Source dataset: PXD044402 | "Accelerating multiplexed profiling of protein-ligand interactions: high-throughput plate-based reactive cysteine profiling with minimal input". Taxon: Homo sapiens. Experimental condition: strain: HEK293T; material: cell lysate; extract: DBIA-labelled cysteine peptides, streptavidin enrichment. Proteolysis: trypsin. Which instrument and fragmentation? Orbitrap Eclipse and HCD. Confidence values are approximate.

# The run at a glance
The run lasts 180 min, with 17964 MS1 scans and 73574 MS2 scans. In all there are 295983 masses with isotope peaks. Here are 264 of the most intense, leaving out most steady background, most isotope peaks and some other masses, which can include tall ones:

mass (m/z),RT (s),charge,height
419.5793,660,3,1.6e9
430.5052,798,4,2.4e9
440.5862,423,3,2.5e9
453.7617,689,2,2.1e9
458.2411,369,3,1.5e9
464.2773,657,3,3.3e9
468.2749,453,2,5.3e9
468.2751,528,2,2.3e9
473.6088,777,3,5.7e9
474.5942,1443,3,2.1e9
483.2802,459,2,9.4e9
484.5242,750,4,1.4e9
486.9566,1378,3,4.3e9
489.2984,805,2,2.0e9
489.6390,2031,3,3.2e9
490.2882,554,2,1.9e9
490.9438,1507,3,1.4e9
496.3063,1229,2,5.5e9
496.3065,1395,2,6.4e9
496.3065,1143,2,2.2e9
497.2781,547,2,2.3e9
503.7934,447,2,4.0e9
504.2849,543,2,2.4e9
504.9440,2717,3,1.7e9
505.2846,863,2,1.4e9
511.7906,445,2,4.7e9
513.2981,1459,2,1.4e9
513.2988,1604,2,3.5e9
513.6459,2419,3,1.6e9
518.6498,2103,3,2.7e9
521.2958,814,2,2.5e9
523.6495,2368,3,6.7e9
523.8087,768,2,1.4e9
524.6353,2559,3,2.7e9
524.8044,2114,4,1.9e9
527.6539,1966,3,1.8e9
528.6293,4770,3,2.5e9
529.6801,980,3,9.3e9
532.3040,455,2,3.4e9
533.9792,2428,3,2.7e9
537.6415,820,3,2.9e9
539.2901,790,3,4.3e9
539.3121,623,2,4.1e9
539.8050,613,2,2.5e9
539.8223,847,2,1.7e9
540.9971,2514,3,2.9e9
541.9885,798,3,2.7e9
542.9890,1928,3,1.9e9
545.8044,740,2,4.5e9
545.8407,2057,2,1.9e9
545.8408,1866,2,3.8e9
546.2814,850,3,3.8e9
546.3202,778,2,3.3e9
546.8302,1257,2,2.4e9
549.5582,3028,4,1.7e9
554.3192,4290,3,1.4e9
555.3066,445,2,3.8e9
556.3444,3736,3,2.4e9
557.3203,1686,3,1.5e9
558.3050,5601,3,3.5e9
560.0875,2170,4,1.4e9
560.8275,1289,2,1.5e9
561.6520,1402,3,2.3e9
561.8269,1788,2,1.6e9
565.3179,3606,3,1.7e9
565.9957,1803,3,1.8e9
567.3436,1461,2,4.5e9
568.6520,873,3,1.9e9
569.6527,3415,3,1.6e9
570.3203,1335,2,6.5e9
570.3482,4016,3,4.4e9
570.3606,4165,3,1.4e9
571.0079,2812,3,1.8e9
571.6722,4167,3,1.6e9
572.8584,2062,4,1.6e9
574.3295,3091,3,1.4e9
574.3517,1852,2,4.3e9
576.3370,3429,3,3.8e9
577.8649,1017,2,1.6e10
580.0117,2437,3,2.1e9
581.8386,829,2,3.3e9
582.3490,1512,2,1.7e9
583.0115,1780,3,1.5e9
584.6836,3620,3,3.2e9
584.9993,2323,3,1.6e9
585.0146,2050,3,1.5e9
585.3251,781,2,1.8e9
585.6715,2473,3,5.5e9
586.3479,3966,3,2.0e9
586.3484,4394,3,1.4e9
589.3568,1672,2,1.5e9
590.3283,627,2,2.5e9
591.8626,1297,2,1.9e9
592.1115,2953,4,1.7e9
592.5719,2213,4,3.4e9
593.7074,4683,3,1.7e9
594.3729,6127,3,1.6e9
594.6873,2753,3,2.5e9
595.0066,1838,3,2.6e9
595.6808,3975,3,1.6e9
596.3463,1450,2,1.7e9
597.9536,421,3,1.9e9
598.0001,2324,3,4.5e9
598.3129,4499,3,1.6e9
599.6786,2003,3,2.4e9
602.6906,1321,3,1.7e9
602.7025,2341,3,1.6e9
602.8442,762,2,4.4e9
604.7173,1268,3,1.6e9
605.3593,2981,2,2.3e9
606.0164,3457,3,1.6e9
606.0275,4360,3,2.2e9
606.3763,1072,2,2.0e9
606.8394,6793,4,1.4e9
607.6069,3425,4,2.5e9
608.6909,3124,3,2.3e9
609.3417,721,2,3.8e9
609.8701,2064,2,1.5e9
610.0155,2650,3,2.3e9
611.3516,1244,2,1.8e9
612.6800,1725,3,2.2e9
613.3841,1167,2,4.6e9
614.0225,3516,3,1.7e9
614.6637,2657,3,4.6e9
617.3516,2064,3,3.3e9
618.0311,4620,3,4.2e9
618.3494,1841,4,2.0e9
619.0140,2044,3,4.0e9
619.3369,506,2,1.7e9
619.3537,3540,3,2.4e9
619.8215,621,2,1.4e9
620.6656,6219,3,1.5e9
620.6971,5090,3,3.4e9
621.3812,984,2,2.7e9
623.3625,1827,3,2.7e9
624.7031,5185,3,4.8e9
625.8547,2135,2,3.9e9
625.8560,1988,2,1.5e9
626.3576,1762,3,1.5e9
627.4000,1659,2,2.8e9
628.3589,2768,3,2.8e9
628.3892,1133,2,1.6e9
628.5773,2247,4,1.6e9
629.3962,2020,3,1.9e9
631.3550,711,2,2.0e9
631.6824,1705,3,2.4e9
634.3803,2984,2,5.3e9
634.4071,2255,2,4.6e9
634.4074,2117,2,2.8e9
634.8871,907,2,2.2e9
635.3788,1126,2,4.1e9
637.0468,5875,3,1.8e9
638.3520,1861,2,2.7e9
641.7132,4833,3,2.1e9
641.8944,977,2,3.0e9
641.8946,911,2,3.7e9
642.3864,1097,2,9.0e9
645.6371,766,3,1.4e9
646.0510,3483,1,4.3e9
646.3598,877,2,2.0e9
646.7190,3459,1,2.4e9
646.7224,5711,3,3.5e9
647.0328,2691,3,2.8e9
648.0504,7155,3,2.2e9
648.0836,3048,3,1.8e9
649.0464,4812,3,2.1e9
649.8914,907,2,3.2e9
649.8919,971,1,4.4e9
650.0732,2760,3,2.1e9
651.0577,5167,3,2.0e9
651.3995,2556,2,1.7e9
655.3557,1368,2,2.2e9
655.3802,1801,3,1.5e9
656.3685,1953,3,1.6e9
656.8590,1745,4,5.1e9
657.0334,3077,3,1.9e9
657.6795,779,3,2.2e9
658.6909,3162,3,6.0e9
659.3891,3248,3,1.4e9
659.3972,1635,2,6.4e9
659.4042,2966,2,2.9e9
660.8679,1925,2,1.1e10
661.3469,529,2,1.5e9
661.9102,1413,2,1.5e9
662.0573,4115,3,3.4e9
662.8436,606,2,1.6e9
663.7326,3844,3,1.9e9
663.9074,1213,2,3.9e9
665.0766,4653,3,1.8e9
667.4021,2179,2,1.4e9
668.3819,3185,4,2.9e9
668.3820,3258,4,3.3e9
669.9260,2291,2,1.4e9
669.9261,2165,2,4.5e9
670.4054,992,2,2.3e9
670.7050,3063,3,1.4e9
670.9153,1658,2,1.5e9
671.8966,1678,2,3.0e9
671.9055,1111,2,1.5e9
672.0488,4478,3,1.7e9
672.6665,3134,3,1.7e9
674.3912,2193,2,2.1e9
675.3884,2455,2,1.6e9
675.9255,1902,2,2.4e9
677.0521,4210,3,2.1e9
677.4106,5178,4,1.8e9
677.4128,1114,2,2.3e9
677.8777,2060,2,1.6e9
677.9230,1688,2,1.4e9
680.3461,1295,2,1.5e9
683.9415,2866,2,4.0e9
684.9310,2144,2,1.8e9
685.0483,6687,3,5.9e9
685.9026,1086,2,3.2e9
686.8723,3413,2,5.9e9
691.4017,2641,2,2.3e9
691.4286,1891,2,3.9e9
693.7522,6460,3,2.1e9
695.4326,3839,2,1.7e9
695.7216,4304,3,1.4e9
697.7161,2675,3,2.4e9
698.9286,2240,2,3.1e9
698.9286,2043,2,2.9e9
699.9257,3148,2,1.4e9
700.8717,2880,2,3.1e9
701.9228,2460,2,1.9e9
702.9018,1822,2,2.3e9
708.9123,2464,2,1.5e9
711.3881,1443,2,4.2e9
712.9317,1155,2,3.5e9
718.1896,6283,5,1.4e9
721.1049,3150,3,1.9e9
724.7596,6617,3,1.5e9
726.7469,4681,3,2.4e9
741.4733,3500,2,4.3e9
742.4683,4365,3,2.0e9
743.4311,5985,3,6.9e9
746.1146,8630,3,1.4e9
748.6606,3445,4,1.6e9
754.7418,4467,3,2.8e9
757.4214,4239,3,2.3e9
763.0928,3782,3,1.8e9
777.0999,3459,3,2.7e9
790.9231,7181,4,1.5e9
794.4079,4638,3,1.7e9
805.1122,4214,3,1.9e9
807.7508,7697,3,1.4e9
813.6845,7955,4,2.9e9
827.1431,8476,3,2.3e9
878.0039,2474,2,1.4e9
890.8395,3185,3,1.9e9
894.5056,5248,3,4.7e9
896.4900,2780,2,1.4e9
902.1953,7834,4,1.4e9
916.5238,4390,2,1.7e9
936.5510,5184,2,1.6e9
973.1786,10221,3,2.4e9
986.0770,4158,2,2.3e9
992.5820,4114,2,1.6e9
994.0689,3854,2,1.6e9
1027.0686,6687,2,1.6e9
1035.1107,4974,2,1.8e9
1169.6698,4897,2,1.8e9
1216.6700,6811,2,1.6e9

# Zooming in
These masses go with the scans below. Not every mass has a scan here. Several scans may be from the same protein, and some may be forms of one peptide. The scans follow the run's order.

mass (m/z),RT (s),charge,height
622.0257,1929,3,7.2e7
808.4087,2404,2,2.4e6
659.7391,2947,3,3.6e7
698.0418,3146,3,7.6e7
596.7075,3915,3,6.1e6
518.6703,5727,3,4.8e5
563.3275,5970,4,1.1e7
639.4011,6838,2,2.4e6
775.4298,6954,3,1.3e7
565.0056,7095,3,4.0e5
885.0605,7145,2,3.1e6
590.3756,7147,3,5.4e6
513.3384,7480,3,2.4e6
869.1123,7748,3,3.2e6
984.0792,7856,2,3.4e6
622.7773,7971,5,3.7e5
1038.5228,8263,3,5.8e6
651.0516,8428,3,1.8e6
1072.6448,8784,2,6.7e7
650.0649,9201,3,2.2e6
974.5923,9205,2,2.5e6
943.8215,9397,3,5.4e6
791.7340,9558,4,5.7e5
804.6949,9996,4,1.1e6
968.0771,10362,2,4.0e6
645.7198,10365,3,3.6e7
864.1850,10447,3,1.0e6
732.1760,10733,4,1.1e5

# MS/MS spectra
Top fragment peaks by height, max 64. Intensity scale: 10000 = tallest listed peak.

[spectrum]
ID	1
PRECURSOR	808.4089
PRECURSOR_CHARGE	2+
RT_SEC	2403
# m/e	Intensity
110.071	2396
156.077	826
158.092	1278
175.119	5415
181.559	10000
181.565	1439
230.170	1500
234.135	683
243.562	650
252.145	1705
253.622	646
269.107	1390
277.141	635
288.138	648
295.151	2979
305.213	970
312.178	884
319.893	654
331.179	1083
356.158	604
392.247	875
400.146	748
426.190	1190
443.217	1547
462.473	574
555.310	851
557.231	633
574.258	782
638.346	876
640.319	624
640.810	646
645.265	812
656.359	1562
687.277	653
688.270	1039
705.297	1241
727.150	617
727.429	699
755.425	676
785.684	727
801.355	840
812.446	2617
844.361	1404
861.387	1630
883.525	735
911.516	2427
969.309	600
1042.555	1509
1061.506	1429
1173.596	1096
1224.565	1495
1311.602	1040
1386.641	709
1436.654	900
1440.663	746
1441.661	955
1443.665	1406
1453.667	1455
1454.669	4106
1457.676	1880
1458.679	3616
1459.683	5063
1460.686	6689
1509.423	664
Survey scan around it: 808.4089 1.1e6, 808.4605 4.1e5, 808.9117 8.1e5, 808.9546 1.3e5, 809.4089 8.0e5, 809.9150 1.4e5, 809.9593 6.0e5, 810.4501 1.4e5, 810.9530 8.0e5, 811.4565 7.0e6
Suggested sequence: (+304.21)-SYTVGVMMMHR (0.99)
Identified fragments: 110.071 imm. H | 158.092 y1-NH3 | 175.119 y1 | 288.138 internal GVM | 295.151 y2-NH3 | 305.213 whole tag | 312.178 y2 | 392.247 b1 | 400.146 internal MMH | 426.190 y3-NH3 | 443.217 y3 | 555.310 b2 | 557.231 y4-NH3 | 574.258 y4 | 638.346 b3-H2O | 656.359 b3 | 688.270 y5-NH3 | 705.297 y5 | 727.429 a4 | 755.425 b4 | 812.446 b5 | 844.361 y7-NH3 | 861.387 y7 | 883.525 a6 | 911.516 b6 | 1042.555 b7 | 1061.506 y9 | 1173.596 b8 | 1224.565 y10

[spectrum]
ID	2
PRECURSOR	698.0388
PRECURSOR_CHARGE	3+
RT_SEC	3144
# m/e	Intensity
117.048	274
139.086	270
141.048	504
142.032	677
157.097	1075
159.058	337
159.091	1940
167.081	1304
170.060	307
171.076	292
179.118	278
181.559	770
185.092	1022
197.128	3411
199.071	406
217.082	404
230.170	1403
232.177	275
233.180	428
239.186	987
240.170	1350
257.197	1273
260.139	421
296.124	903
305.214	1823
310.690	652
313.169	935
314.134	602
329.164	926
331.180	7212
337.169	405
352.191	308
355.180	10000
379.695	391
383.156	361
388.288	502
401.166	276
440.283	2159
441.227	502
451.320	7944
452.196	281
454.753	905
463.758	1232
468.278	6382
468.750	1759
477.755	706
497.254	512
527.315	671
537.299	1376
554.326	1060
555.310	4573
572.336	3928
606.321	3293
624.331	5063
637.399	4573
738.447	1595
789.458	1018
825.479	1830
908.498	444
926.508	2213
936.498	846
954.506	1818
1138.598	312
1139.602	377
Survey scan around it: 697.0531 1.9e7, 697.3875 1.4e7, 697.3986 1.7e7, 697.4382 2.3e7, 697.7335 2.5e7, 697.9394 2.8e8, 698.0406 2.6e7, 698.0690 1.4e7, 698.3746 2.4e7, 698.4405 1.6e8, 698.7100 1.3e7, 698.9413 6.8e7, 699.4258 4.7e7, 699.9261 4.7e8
Suggested sequence: not identified

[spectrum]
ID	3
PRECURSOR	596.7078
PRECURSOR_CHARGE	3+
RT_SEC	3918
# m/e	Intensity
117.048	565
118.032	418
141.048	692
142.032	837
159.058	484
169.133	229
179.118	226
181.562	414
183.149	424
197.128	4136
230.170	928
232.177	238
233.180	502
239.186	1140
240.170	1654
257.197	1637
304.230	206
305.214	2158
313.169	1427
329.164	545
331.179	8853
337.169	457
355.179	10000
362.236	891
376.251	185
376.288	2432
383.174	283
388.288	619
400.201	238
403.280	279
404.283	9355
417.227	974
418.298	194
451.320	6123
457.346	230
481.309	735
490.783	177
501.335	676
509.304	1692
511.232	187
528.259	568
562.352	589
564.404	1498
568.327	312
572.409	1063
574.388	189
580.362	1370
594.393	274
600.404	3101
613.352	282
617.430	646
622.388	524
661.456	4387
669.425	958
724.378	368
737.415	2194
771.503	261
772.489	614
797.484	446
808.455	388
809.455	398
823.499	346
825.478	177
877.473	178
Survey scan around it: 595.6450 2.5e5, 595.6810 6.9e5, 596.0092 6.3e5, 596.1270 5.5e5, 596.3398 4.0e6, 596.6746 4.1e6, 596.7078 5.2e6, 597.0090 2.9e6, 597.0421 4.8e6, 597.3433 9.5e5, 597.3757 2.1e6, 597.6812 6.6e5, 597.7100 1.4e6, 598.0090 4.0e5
Suggested sequence: no peptide assigned

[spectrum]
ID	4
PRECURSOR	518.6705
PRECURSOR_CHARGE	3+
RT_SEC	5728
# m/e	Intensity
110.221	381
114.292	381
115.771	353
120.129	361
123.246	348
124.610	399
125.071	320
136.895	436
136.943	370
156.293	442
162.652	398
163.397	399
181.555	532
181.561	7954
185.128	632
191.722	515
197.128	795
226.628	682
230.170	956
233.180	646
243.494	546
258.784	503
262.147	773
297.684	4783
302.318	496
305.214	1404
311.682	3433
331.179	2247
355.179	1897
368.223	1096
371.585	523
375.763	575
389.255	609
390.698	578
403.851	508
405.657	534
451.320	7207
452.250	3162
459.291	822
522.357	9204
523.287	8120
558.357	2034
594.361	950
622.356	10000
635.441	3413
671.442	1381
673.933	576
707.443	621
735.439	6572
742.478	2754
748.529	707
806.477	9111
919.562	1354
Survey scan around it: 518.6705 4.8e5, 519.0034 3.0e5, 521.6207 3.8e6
Suggested sequence: (+304.21)-M(+15.99)AVLALLAK(+304.21) (0.99)
Identified fragments: 185.128 internal LA | 305.214 whole tag | 451.320 y1 | 452.250 b1 | 459.291 b2-CH4SO | 522.357 y2 | 523.287 b2 | 558.357 b3-CH4SO | 594.361 a3 | 622.356 b3 | 635.441 y3 | 671.442 b4-CH4SO | 707.443 a4 | 735.439 b4 | 742.478 b5-CH4SO | 748.529 y4 | 806.477 b5 | 919.562 b6

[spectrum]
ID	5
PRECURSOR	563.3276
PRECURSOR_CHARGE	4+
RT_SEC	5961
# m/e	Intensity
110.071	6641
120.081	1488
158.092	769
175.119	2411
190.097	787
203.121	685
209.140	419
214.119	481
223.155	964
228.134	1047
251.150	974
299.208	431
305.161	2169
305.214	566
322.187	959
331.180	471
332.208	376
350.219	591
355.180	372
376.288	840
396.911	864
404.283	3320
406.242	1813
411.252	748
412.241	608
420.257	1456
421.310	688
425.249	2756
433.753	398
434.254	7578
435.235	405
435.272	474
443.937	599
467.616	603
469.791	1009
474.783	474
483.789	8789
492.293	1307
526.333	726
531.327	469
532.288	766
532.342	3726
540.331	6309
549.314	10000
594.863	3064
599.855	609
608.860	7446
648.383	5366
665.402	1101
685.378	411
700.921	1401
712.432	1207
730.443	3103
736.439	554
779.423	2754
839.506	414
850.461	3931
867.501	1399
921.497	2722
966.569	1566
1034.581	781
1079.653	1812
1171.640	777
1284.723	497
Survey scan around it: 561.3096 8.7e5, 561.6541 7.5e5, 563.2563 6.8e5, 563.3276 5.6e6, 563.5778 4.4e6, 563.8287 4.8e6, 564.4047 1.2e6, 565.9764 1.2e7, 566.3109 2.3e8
Suggested sequence: (+304.21)-VQPTHVIHLAAMVGGLFR (0.99)
Identified fragments: 110.071 imm. H | 120.081 imm. F | 158.092 y1-NH3 | 175.119 y1 | 214.119 internal VGG | 223.155 internal IH-CO | 228.134 internal GGL | 251.150 internal IH | 305.161 y2-NH3 | 305.214 whole tag | 322.187 y2 | 350.219 internal HVI | 376.288 a1 | 404.283 b1 | 406.242 b8^3+ | 425.249 b5-H2O^2+ | 434.254 b5^2+ | 435.235 internal PTHV | 435.272 y3 | 443.937 b9^3+ | 467.616 b10^3+ | 474.783 b6-H2O^2+ | 483.789 b6^2+ | 492.293 y4 | 531.327 b7-H2O^2+ | 532.288 y5-NH3 | 532.342 b2 | 540.331 b7^2+ | 549.314 y5 | 599.855 b8-H2O^2+ | 608.860 b8^2+ | 648.383 y6 | 665.402 b9^2+ | 685.378 internal PTHVIH | 700.921 b10^2+ | 712.432 b4-H2O | 730.443 b4 | 736.439 b11^2+ | 779.423 y7 | 839.506 a5 | 850.461 y8 | 867.501 b5 | 921.497 y9 | 966.569 b6 | 1034.581 y10 | 1079.653 b7 | 1171.640 y11 | 1284.723 y12

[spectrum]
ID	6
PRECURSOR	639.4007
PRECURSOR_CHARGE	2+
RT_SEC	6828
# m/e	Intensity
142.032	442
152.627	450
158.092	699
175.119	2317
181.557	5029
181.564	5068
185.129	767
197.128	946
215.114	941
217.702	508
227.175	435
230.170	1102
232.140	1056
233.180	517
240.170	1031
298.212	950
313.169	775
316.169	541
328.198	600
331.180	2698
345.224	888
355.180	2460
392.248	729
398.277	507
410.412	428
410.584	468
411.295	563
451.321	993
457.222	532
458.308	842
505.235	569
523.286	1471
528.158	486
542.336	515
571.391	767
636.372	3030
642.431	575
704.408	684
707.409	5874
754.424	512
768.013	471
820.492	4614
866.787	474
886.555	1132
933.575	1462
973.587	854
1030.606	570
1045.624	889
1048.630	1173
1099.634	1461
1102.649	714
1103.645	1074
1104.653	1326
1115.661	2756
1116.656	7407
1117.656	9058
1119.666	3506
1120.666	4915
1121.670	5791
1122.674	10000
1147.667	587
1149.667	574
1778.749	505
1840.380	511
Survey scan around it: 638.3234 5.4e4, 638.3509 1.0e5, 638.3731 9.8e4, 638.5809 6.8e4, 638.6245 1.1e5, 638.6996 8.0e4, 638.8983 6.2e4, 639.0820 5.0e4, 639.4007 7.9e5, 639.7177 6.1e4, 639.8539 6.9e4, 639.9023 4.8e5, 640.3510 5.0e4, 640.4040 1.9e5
Suggested sequence: (+304.21)-SMLALLLGR (0.99)
Identified fragments: 158.092 y1-NH3 | 175.119 y1 | 215.114 y2-NH3 | 232.140 y2 | 298.212 internal LAL | 316.169 internal MLA | 328.198 y3-NH3 | 345.224 y3 | 392.248 b1 | 411.295 internal LALL | 458.308 y4 | 523.286 b2 | 571.391 y5 | 636.372 b3 | 642.431 y6 | 707.409 b4 | 820.492 b5 | 886.555 y8 | 933.575 b6

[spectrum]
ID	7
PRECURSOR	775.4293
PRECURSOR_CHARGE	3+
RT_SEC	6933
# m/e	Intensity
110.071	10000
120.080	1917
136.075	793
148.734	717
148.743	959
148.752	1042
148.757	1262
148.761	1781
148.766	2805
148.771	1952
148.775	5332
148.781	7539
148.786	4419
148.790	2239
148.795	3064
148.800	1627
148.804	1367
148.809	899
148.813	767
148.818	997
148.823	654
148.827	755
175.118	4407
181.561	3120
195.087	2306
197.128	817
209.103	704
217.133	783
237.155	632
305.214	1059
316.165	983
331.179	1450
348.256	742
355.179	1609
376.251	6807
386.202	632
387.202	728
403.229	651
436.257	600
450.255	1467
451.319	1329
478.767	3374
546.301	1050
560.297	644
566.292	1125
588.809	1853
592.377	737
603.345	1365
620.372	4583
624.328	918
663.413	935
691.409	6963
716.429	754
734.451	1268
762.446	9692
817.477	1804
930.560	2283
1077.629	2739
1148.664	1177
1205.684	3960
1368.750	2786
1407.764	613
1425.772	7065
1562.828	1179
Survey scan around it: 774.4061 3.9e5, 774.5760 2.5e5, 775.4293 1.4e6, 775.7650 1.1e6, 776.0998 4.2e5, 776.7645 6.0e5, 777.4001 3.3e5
Suggested sequence: (+304.21)-APFAAHGYGAFLTLSILDR (0.99)
Identified fragments: 110.071 imm. H | 120.080 imm. F | 136.075 imm. Y | 175.118 y1 | 195.087 internal HG | 209.103 internal AH | 305.214 whole tag | 316.165 internal PFA | 348.256 a1 | 376.251 b1 | 386.202 y3-NH3 | 387.202 internal PFAA | 403.229 y3 | 450.255 b6^2+ | 478.767 b7^2+ | 560.297 b8^2+ | 588.809 b9^2+ | 592.377 a3 | 603.345 y5 | 620.372 b3 | 624.328 b10^2+ | 663.413 a4 | 691.409 b4 | 716.429 y6 | 734.451 a5 | 762.446 b5 | 817.477 y7 | 930.560 y8 | 1077.629 y9 | 1148.664 y10 | 1205.684 y11 | 1368.750 y12 | 1407.764 y13-H2O | 1425.772 y13 | 1562.828 y14

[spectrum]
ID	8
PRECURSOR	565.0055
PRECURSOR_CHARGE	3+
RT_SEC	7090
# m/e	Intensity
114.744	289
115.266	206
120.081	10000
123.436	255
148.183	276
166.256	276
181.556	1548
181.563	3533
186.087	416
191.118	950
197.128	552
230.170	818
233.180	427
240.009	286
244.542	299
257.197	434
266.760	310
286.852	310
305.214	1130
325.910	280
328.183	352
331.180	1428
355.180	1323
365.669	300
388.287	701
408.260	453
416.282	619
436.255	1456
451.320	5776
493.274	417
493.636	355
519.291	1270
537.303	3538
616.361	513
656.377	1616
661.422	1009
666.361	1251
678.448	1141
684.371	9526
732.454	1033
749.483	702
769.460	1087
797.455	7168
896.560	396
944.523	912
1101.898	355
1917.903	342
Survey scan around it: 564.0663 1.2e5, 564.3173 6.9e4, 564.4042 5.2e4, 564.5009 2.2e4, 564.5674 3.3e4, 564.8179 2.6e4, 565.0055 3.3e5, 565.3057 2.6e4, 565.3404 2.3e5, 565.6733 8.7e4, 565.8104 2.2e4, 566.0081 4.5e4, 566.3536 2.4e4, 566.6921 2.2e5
Suggested sequence: (+304.21)-MTFLFANLK(+304.21) (0.99)
Identified fragments: 120.081 imm. F | 186.087 internal AN | 305.214 whole tag | 408.260 a1 | 436.255 b1 | 451.320 y1 | 519.291 b2-H2O | 537.303 b2 | 656.377 a3 | 661.422 y3-NH3 | 666.361 b3-H2O | 678.448 y3 | 684.371 b3 | 732.454 y4-NH3 | 749.483 y4 | 769.460 a4 | 797.455 b4 | 896.560 y5 | 944.523 b5

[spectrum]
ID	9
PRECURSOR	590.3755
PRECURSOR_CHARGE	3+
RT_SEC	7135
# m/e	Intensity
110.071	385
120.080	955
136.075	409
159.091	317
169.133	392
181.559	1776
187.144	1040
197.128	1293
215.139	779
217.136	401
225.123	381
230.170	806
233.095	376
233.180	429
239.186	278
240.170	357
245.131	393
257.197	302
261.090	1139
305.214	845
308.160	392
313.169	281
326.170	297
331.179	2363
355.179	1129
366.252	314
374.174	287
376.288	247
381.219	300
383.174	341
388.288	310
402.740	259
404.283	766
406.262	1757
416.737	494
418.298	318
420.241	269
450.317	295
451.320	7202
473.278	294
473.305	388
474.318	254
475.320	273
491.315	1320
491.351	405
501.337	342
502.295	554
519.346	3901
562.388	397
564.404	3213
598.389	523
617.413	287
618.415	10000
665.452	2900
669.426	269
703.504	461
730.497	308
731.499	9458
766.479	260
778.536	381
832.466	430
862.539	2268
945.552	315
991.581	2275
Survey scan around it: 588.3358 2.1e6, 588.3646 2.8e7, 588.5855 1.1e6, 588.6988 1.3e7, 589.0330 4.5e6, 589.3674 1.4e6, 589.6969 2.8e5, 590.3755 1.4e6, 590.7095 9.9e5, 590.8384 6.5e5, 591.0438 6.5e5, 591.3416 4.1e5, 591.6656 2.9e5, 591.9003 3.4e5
Suggested sequence: (+304.21)-TLVLMEITIK(+304.21) (0.99)
Identified fragments: 187.144 internal IT-CO | 197.128 internal IT-H2O | 215.139 internal IT | 217.136 internal LM-CO | 233.095 internal ME-CO | 245.131 internal LM | 261.090 internal ME | 305.214 whole tag | 374.174 internal LME | 406.262 b1 | 451.320 y1 | 491.351 a2 | 501.337 b2-H2O | 519.346 b2 | 564.404 y2 | 618.415 b3 | 665.452 y3 | 703.504 a4 | 731.499 b4 | 778.536 y4 | 862.539 b5 | 991.581 b6

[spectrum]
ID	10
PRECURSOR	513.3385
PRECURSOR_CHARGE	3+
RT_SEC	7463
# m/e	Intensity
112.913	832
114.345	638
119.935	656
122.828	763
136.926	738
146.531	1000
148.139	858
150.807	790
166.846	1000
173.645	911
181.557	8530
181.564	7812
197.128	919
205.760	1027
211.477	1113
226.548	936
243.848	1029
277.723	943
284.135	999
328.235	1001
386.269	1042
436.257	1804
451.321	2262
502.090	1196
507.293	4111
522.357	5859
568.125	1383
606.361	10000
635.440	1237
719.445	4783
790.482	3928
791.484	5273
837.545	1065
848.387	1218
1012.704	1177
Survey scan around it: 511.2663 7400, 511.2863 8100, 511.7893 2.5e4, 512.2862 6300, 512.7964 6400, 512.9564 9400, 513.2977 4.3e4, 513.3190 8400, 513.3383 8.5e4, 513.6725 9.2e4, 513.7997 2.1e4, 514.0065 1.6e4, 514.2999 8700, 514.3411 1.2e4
Against scan 4, this peptide measures about 16.00 Da lighter. Shared peaks include that scan's y1, y2 and y3. Shifted by that mass: scan 4's b1 to 436.257, b2 to 507.293, b3 to 606.361, b4 to 719.445, b5 to 790.482.
Suggested sequence: (+304.21)-MAVLALLAK(+304.21) (0.99)
Identified fragments: 436.257 b1 | 451.321 y1 | 507.293 b2 | 522.357 y2 | 606.361 b3 | 635.440 y3 | 719.445 b4 | 790.482 b5

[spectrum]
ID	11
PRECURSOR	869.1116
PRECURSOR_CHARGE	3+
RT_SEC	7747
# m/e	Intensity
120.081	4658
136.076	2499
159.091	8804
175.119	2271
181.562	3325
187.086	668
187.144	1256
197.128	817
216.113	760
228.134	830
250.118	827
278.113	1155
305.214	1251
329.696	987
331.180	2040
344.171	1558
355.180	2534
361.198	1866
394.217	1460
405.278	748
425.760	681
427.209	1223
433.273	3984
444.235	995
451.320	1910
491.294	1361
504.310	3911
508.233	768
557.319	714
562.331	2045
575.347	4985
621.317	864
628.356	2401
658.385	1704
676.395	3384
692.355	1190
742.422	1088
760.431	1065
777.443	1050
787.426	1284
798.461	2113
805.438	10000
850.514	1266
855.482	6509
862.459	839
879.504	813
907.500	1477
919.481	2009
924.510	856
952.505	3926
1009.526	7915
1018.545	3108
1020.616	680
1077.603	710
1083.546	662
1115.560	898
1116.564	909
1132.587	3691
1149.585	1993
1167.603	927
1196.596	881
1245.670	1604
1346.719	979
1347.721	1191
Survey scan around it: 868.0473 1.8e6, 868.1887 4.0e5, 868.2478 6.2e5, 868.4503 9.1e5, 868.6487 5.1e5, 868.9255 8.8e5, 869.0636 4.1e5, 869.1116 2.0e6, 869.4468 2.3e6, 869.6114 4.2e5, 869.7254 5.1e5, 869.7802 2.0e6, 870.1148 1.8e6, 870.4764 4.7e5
Suggested sequence: (+304.21)-QAATEFGWTLNYGGIALM(+15.99)WR (0.95)
Identified fragments: 120.081 imm. F | 136.076 imm. Y | 159.091 imm. W | 175.119 y1 | 228.134 internal LN | 250.118 internal NY-CO | 278.113 internal NY | 305.214 whole tag | 344.171 y2-NH3 | 361.198 y2 | 405.278 a1 | 433.273 b1 | 444.235 y3-CH4SO | 504.310 b2 | 508.233 y3 | 557.319 y4-CH4SO | 575.347 b3 | 621.317 y4 | 628.356 y5-CH4SO | 658.385 b4-H2O | 676.395 b4 | 692.355 y5 | 777.443 a5 | 787.426 b5-H2O | 798.461 y7-CH4SO | 805.438 b5 | 855.482 y8-CH4SO | 862.459 y7 | 919.481 y8 | 924.510 a6 | 952.505 b6 | 1009.526 b7 | 1018.545 y9-CH4SO | 1132.587 y10-CH4SO | 1196.596 y10 | 1245.670 y11-CH4SO | 1346.719 y12-CH4SO | 1347.721 y12-CH4SO M+1

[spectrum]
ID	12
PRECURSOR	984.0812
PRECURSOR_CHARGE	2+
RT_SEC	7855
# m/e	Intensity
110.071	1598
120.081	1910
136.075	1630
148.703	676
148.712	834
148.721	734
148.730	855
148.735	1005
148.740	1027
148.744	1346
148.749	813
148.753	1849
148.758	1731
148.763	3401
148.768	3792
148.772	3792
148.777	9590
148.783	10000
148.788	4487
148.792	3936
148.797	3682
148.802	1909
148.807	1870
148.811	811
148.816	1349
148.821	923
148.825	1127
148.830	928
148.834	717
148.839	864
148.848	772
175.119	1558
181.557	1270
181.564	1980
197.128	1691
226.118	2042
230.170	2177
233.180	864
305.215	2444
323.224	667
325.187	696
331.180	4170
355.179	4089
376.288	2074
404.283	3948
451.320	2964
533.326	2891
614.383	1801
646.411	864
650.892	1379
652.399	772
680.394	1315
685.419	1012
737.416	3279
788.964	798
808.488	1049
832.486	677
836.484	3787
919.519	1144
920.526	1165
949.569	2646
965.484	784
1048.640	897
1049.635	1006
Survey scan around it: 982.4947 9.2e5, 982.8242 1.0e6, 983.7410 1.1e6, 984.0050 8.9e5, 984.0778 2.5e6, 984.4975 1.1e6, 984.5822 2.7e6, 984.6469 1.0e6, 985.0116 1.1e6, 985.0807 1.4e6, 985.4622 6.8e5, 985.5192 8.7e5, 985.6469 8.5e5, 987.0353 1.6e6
Suggested sequence: (+304.21)-VEFGVLVSFAYK(+304.21) (0.99)
Identified fragments: 120.081 imm. F | 136.075 imm. Y | 305.215 whole tag | 376.288 a1 | 404.283 b1 | 451.320 y1 | 533.326 b2 | 614.383 y2 | 652.399 a3 | 680.394 b3 | 685.419 y3 | 737.416 b4 | 808.488 a5 | 832.486 y4 | 836.484 b5 | 919.519 y5 | 920.526 y5 M+1 | 949.569 b6 | 1048.640 b7 | 1049.635 b7 M+1

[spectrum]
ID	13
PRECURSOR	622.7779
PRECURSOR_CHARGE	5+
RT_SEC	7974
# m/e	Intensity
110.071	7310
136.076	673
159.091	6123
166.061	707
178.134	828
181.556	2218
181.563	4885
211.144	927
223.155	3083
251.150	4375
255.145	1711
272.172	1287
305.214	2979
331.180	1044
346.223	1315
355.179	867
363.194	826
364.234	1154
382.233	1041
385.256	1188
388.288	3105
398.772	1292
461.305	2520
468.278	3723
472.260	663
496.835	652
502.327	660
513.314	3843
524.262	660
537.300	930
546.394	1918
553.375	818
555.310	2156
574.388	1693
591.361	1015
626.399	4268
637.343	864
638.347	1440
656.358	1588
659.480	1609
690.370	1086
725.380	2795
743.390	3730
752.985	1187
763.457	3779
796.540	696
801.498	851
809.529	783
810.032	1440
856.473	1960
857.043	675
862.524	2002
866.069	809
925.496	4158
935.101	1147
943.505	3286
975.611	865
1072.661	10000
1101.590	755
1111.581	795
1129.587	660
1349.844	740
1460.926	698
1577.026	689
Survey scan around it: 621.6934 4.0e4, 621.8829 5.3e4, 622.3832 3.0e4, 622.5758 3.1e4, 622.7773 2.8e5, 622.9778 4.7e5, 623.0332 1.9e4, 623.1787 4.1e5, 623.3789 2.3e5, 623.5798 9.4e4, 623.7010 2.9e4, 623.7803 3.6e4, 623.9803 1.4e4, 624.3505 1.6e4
Suggested sequence: (+304.21)-YSTSLSWIHLLK(+304.21)PLVHLQLPR (0.99)
Identified fragments: 110.071 imm. H | 136.076 imm. Y | 159.091 imm. W | 211.144 internal PL | 223.155 internal IH-CO | 251.150 internal IH | 255.145 y2-NH3 | 272.172 y2 | 305.214 whole tag | 364.234 internal IHL | 382.233 y6^2+ | 385.256 y3 | 468.278 b1 | 502.327 y10^3+ | 513.314 y4 | 524.262 internal SWIH | 537.300 b2-H2O | 546.394 internal LK(+304.21) | 555.310 b2 | 626.399 y5 | 638.347 b3-H2O | 656.358 b3 | 659.480 internal LLK(+304.21) | 690.370 b9^2+ | 725.380 b4-H2O | 743.390 b4 | 752.985 y10^2+ | 763.457 y6 | 796.540 internal HLLK(+304.21) | 809.529 y11^2+ | 810.032 y11^2+ M+1 | 856.473 b5 | 862.524 y7 | 866.069 y12^2+ | 925.496 b6-H2O | 943.505 b6 | 975.611 y8 | 1072.661 y9 | 1101.590 a7 | 1111.581 b7-H2O | 1129.587 b7

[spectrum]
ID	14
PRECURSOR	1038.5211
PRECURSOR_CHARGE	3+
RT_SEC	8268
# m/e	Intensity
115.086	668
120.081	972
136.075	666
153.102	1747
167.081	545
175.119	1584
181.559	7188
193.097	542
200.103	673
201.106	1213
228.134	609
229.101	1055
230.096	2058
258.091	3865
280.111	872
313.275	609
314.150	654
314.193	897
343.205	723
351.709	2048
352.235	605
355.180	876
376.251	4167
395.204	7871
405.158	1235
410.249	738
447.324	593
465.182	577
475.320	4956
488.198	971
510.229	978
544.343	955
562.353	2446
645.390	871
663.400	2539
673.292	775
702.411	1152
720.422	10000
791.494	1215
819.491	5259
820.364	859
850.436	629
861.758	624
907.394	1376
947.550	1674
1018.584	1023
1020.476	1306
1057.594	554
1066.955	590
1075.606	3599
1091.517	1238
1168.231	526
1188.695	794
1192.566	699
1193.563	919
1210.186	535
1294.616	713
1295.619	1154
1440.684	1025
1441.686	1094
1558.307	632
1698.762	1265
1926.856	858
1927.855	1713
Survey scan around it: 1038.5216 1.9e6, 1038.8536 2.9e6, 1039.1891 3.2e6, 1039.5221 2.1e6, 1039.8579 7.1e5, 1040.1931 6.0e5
Suggested sequence: (+304.21)-AVSTGVQAGIPMPC(+57.02)FTTALSFYDGYR (0.99)
Identified fragments: 120.081 imm. F | 136.075 imm. Y | 175.119 y1 | 200.103 internal QA | 201.106 internal PM-CO | 228.134 internal VQ | 229.101 internal PM | 230.096 internal PC(+57.02)-CO | 258.091 internal PC(+57.02) | 376.251 b1 | 395.204 y3 | 405.158 internal PC(+57.02)F | 447.324 a2 | 475.320 b2 | 510.229 y4 | 544.343 b3-H2O | 562.353 b3 | 645.390 b4-H2O | 663.400 b4 | 673.292 y5 | 702.411 b5-H2O | 720.422 b5 | 791.494 a6 | 819.491 b6 | 820.364 y6 | 907.394 y7 | 947.550 b7 | 1018.584 b8 | 1020.476 y8 | 1057.594 b9-H2O | 1075.606 b9 | 1091.517 y9 | 1188.695 b10 | 1192.566 y10 | 1193.563 y10 M+1 | 1440.684 y12 | 1441.686 y12 M+1

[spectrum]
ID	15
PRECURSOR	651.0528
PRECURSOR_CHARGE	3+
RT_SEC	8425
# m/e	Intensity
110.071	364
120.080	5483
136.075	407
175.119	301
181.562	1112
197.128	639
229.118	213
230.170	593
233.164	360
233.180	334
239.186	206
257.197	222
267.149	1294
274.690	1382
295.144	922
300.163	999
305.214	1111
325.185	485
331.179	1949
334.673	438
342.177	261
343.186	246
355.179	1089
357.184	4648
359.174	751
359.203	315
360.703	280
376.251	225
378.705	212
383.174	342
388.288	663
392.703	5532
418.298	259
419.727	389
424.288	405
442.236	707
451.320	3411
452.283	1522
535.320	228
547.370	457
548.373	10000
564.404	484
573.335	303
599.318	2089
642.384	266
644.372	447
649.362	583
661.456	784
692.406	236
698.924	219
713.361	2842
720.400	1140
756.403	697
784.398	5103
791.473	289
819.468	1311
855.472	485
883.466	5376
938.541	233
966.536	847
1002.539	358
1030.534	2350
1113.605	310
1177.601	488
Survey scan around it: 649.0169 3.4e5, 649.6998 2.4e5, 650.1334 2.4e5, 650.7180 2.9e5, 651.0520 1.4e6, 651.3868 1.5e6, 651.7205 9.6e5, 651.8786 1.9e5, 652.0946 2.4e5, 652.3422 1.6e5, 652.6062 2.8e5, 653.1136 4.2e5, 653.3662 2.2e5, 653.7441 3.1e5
Suggested sequence: (+304.21)-FM(+15.99)NAVFFLLPK(+304.21) (0.99)
Identified fragments: 120.080 imm. F | 267.149 internal FF-CO | 274.690 y2^2+ | 295.144 internal FF | 305.214 whole tag | 424.288 a1 | 451.320 y1 | 452.283 b1 | 535.320 b2-CH4SO | 548.373 y2 | 599.318 b2 | 649.362 b3-CH4SO | 661.456 y3 | 713.361 b3 | 720.400 b4-CH4SO | 756.403 a4 | 784.398 b4 | 819.468 b5-CH4SO | 855.472 a5 | 883.466 b5 | 966.536 b6-CH4SO | 1002.539 a6 | 1030.534 b6 | 1113.605 b7-CH4SO | 1177.601 b7

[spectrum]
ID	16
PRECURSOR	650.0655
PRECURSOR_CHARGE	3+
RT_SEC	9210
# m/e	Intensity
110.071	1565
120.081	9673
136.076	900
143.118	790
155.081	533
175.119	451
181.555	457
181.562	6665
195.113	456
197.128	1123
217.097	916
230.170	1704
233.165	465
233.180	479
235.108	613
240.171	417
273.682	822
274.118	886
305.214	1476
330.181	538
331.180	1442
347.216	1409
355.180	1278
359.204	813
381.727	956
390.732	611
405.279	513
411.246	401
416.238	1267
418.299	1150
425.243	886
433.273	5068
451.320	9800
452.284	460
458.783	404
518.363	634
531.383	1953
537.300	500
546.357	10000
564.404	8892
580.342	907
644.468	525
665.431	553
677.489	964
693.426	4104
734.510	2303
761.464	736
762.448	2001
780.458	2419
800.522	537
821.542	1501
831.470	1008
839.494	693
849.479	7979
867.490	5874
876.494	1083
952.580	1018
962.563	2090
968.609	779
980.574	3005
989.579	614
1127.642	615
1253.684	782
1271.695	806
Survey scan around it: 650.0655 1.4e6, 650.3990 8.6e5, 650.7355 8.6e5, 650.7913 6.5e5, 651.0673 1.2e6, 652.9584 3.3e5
Suggested sequence: (+304.21)-QLFSSLFSGILK(+304.21) (0.99)
Identified fragments: 120.081 imm. F | 217.097 internal FS-H2O | 235.108 internal FS | 305.214 whole tag | 405.279 a1 | 433.273 b1 | 451.320 y1 | 518.363 a2 | 546.357 b2 | 564.404 y2 | 665.431 a3 | 677.489 y3 | 693.426 b3 | 734.510 y4 | 762.448 b4-H2O | 780.458 b4 | 821.542 y5 | 839.494 a5 | 849.479 b5-H2O | 867.490 b5 | 952.580 a6 | 962.563 b6-H2O | 968.609 y6 | 980.574 b6 | 1127.642 b7 | 1253.684 b9-H2O | 1271.695 b9

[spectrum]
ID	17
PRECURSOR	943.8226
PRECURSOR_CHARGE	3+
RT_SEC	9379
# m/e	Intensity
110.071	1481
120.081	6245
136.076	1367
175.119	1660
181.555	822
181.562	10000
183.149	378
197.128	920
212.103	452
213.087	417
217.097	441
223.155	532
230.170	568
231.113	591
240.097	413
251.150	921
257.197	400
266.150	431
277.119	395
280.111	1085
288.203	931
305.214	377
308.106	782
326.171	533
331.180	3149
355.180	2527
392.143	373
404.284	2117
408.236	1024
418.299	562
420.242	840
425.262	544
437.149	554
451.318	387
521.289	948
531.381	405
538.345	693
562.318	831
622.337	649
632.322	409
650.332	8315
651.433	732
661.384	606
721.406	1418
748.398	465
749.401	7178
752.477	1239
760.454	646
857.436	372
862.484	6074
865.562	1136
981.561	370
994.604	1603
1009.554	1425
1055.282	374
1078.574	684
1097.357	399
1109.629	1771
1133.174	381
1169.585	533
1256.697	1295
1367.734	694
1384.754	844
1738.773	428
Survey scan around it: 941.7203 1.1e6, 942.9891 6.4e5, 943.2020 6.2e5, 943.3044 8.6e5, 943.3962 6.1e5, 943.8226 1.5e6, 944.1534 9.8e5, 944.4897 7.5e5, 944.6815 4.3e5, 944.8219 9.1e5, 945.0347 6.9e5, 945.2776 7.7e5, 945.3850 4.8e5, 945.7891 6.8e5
Suggested sequence: (+304.21)-DTEVLFC(+57.02)FEQFDELTLLHLR (0.99)
Identified fragments: 110.071 imm. H | 120.081 imm. F | 175.119 y1 | 223.155 internal LH-CO | 251.150 internal LH | 277.119 internal FE | 280.111 internal FC(+57.02)-CO | 288.203 y2 | 305.214 whole tag | 308.106 internal FC(+57.02) | 392.143 internal FDE | 408.236 y3-NH3 | 420.242 b1 | 425.262 y3 | 437.149 internal C(+57.02)FE | 521.289 b2 | 538.345 y4 | 622.337 a3 | 632.322 b3-H2O | 650.332 b3 | 651.433 y5 | 721.406 a4 | 748.398 y12-H2O^2+ | 749.401 b4 | 752.477 y6 | 862.484 b5 | 865.562 y7 | 981.561 a6 | 994.604 y8 | 1009.554 b6 | 1109.629 y9 | 1169.585 b7 | 1256.697 y10 | 1367.734 y11-NH3 | 1384.754 y11

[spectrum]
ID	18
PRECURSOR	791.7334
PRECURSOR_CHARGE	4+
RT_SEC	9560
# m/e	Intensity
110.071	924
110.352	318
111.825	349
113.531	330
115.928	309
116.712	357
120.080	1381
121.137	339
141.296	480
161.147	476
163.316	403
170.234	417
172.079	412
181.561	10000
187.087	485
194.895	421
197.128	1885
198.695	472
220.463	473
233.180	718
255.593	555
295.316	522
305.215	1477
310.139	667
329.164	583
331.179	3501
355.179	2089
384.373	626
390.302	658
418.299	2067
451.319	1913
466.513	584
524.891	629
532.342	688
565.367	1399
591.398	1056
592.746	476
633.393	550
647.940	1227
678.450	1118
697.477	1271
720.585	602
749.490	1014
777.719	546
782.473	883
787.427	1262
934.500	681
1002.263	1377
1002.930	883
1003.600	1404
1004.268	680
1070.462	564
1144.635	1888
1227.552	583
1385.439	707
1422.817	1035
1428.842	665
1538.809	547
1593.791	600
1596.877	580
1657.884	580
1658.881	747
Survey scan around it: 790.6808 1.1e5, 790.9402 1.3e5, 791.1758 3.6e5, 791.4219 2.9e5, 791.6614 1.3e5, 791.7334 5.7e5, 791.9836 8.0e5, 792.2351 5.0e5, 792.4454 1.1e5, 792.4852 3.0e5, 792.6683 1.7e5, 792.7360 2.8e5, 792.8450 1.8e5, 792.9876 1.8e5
Suggested sequence: (+304.21)-LFLAK(+304.21)LVINTEEVFRPYAK(+304.21) (0.99)
Identified fragments: 120.080 imm. F | 305.215 whole tag | 390.302 a1 | 418.299 b1 | 451.319 y1 | 565.367 b2 | 591.398 b5^2+ | 647.940 b6^2+ | 678.450 b3 | 697.477 b7^2+ | 749.490 b4 | 782.473 y4 | 1657.884 y11 | 1658.881 y11 M+1

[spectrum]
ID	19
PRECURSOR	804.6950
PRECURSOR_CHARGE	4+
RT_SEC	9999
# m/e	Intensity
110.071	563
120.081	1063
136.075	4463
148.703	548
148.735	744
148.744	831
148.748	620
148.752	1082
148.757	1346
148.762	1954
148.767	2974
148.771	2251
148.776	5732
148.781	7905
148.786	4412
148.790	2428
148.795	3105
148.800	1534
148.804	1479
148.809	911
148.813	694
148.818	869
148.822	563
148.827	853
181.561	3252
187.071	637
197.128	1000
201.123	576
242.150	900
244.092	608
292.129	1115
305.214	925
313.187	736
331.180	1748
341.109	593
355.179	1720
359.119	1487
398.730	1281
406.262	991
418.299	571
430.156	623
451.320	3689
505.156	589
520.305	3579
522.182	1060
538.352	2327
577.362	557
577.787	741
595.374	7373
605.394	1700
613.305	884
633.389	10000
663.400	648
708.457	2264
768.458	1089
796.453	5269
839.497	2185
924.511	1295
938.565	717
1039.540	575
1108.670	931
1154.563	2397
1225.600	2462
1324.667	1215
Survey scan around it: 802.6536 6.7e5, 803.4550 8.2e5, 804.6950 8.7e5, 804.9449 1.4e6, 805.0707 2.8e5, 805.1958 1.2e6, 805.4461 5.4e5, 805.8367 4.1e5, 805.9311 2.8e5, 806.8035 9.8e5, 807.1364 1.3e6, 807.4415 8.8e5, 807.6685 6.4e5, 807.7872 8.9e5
Suggested sequence: (+304.21)-TNLYQDDAVTGEAAGLALGLVMLGSK(+304.21) (0.99)
Identified fragments: 136.075 imm. Y | 187.071 internal DA | 201.123 internal VT | 242.150 internal AGL | 244.092 internal QD | 292.129 internal YQ | 305.214 whole tag | 313.187 internal AAGL | 359.119 internal QDD | 406.262 b1 | 430.156 internal QDDA | 451.320 y1 | 520.305 b2 | 522.182 internal YQDD | 538.352 y2 | 577.362 y3-H2O | 595.374 y3 | 605.394 a3 | 633.389 b3 | 708.457 y4 | 768.458 a4 | 796.453 b4 | 839.497 y5 | 924.511 b5 | 938.565 y6 | 1039.540 b6 | 1108.670 y8 | 1154.563 b7 | 1225.600 b8 | 1324.667 b9

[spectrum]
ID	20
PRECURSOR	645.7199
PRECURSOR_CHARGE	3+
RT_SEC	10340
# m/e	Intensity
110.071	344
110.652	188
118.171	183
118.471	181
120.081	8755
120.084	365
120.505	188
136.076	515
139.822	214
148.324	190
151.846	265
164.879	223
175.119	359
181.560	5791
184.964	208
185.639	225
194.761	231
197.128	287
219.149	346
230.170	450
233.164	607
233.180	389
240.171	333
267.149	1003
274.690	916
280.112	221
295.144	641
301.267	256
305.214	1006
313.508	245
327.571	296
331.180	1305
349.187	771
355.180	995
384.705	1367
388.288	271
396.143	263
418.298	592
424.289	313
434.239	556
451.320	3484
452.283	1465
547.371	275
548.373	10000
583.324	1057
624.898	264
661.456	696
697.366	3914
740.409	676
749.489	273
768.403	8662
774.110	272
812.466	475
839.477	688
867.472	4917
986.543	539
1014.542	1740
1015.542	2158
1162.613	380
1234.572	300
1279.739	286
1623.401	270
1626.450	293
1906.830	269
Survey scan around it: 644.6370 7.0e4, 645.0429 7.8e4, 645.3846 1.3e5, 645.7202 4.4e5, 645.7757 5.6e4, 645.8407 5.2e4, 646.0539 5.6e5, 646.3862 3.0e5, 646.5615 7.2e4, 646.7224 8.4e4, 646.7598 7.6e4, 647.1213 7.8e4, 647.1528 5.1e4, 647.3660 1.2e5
Compared with scan 15, the neutral mass is about 16.00 Da lighter. Shared peaks include scan 15's b1, y1, y2, y2^2+ and y3. Moved by the same mass: scan 15's b2 to 583.324, b3 to 697.366, b4 to 768.403, b5 to 867.472, b6 to 1014.542.
Suggested sequence: (+304.21)-FMNAVFFLLPK(+304.21) (0.99)
Identified fragments: 120.081 imm. F | 267.149 internal FF-CO | 274.690 y2^2+ | 295.144 internal FF | 305.214 whole tag | 424.289 a1 | 451.320 y1 | 452.283 b1 | 548.373 y2 | 583.324 b2 | 661.456 y3 | 697.366 b3 | 740.409 a4 | 768.403 b4 | 839.477 a5 | 867.472 b5 | 986.543 a6 | 1014.542 b6 | 1015.542 b6 M+1

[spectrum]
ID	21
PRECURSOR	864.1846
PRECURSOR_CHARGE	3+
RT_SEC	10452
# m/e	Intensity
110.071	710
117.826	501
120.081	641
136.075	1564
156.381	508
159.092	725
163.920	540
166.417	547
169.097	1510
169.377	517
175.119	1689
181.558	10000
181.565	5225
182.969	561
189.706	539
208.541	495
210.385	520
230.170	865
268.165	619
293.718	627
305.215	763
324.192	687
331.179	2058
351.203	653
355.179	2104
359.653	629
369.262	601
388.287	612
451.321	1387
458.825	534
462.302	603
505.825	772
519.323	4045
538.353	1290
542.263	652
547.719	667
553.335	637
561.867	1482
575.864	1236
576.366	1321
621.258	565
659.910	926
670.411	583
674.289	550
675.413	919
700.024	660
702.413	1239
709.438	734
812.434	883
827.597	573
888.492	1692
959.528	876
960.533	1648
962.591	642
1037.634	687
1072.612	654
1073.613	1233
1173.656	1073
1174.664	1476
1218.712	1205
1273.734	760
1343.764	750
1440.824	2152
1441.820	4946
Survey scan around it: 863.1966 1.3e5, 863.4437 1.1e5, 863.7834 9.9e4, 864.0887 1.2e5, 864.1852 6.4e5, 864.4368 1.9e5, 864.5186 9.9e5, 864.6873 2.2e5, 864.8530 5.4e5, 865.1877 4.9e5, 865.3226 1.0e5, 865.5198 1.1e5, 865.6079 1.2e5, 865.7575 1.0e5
Suggested sequence: (+304.21)-K(+304.21)WNLPAVTIAWLLETAR (0.99)
Identified fragments: 159.092 imm. W | 175.119 y1 | 268.165 internal PAV | 305.215 whole tag | 369.262 b1^2+ | 462.302 b2^2+ | 519.323 b3^2+ | 553.335 internal PAVTIA | 575.864 b4^2+ | 576.366 b4^2+ M+1 | 659.910 b6^2+ | 702.413 y6 | 709.438 b7^2+ | 888.492 y7 | 959.528 y8 | 1037.634 b3 | 1072.612 y9 | 1173.656 y10 | 1174.664 y10 M+1 | 1343.764 y12 | 1440.824 y13

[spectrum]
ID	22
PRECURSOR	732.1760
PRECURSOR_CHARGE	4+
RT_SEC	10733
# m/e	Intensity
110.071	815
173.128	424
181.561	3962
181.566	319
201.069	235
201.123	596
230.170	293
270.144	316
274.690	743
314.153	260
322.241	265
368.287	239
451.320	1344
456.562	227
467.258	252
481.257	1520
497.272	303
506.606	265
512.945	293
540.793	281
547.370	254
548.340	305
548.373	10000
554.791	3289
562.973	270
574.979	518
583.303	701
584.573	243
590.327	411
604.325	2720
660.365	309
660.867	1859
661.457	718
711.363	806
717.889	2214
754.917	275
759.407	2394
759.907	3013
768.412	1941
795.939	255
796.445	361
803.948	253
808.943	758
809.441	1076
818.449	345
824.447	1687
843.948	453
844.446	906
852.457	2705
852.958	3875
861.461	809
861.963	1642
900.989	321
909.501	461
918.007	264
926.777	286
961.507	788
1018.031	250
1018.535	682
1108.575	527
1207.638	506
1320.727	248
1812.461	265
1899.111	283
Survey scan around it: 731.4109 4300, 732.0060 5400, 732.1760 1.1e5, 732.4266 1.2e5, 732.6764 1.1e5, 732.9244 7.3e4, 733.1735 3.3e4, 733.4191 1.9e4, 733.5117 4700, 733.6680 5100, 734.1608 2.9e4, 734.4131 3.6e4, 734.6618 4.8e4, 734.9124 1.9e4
Suggested sequence: (+304.21)-YDQIHFVLNTVSLMSVLIPK(+304.21) (0.99)
Identified fragments: 110.071 imm. H | 173.128 internal TV-CO | 201.123 internal TV | 274.690 y2^2+ | 451.320 y1 | 481.257 b5^2+ | 548.373 y2 | 554.791 b6^2+ | 583.303 b2 | 604.325 b7^2+ | 660.867 b8^2+ | 661.457 y3 | 711.363 b3 | 717.889 b9^2+ | 759.407 b10-H2O^2+ | 759.907 b10-H2O^2+ M+1 | 768.412 b10^2+ | 808.943 b11-H2O^2+ | 809.441 b11-NH3^2+ | 824.447 b4 | 852.457 b12-H2O^2+ | 852.958 b12-H2O^2+ M+1 | 861.461 b12^2+ | 861.963 b12^2+ M+1 | 918.007 b13^2+ | 961.507 b5 | 1018.031 b15-H2O^2+ | 1018.535 b15-NH3^2+ | 1108.575 b6 | 1207.638 b7 | 1320.727 b8

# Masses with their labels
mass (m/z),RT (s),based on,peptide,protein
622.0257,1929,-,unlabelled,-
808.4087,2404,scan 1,(+304.21)-SYTVGVMMMHR,SERPINH1
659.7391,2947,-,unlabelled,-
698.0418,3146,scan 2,unlabelled,-
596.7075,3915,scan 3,unlabelled,-
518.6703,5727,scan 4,(+304.21)-M(+15.99)AVLALLAK(+304.21),PRKDC
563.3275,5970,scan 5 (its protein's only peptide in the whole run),(+304.21)-VQPTHVIHLAAMVGGLFR,GFUS (rests on one peptide)
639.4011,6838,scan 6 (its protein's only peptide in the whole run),(+304.21)-SMLALLLGR,DCUN1D5 (rests on one peptide)
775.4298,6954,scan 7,(+304.21)-APFAAHGYGAFLTLSILDR,PSMB2
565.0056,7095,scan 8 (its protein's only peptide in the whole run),(+304.21)-MTFLFANLK(+304.21),TBC1D9 (or a close relative) (rests on one peptide)
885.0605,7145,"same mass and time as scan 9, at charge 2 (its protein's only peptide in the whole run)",(+304.21)-TLVLMEITIK(+304.21),RIF1 (rests on one peptide)
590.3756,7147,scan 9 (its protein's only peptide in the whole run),(+304.21)-TLVLMEITIK(+304.21),RIF1 (rests on one peptide)
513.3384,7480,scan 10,(+304.21)-MAVLALLAK(+304.21),PRKDC
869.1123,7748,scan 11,(+304.21)-QAATEFGWTLNYGGIALM(+15.99)WR,PGD
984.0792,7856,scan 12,(+304.21)-VEFGVLVSFAYK(+304.21),VARS1
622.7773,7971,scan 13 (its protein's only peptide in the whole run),(+304.21)-YSTSLSWIHLLK(+304.21)PLVHLQLPR,TBC1D23 (rests on one peptide)
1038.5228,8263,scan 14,(+304.21)-AVSTGVQAGIPMPC(+57.02)FTTALSFYDGYR,PGD
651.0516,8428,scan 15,(+304.21)-FM(+15.99)NAVFFLLPK(+304.21),PRKDC
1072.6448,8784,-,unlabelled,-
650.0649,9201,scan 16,(+304.21)-QLFSSLFSGILK(+304.21),PRKDC
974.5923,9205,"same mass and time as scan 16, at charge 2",(+304.21)-QLFSSLFSGILK(+304.21),PRKDC
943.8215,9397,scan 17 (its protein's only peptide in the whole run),(+304.21)-DTEVLFC(+57.02)FEQFDELTLLHLR,TRAP1 (rests on one peptide)
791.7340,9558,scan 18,(+304.21)-LFLAK(+304.21)LVINTEEVFRPYAK(+304.21),PRKDC
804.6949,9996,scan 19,(+304.21)-TNLYQDDAVTGEAAGLALGLVMLGSK(+304.21),PSMD1
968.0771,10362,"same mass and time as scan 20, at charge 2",(+304.21)-FMNAVFFLLPK(+304.21),PRKDC
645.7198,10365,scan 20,(+304.21)-FMNAVFFLLPK(+304.21),PRKDC
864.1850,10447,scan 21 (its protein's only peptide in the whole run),(+304.21)-K(+304.21)WNLPAVTIAWLLETAR,TOPBP1 (rests on one peptide)
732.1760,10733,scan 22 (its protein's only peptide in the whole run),(+304.21)-YDQIHFVLNTVSLMSVLIPK(+304.21),ORMDL3 (rests on one peptide)

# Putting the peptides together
- Scans 4, 10, 15, 16, 18 and 20: 4 peptides of DNA-dependent protein kinase catalytic subunit (PRKDC, P78527). These scans cover residues 1643-1651, 2144-2162, 2378-2388 and 2807-2818 of its 4128 residues.
- Scans 11 and 14: 2 peptides of 6-phosphogluconate dehydrogenase, decarboxylating (PGD, P52209). These scans cover residues 344-363 and 409-434 of its 483 residues.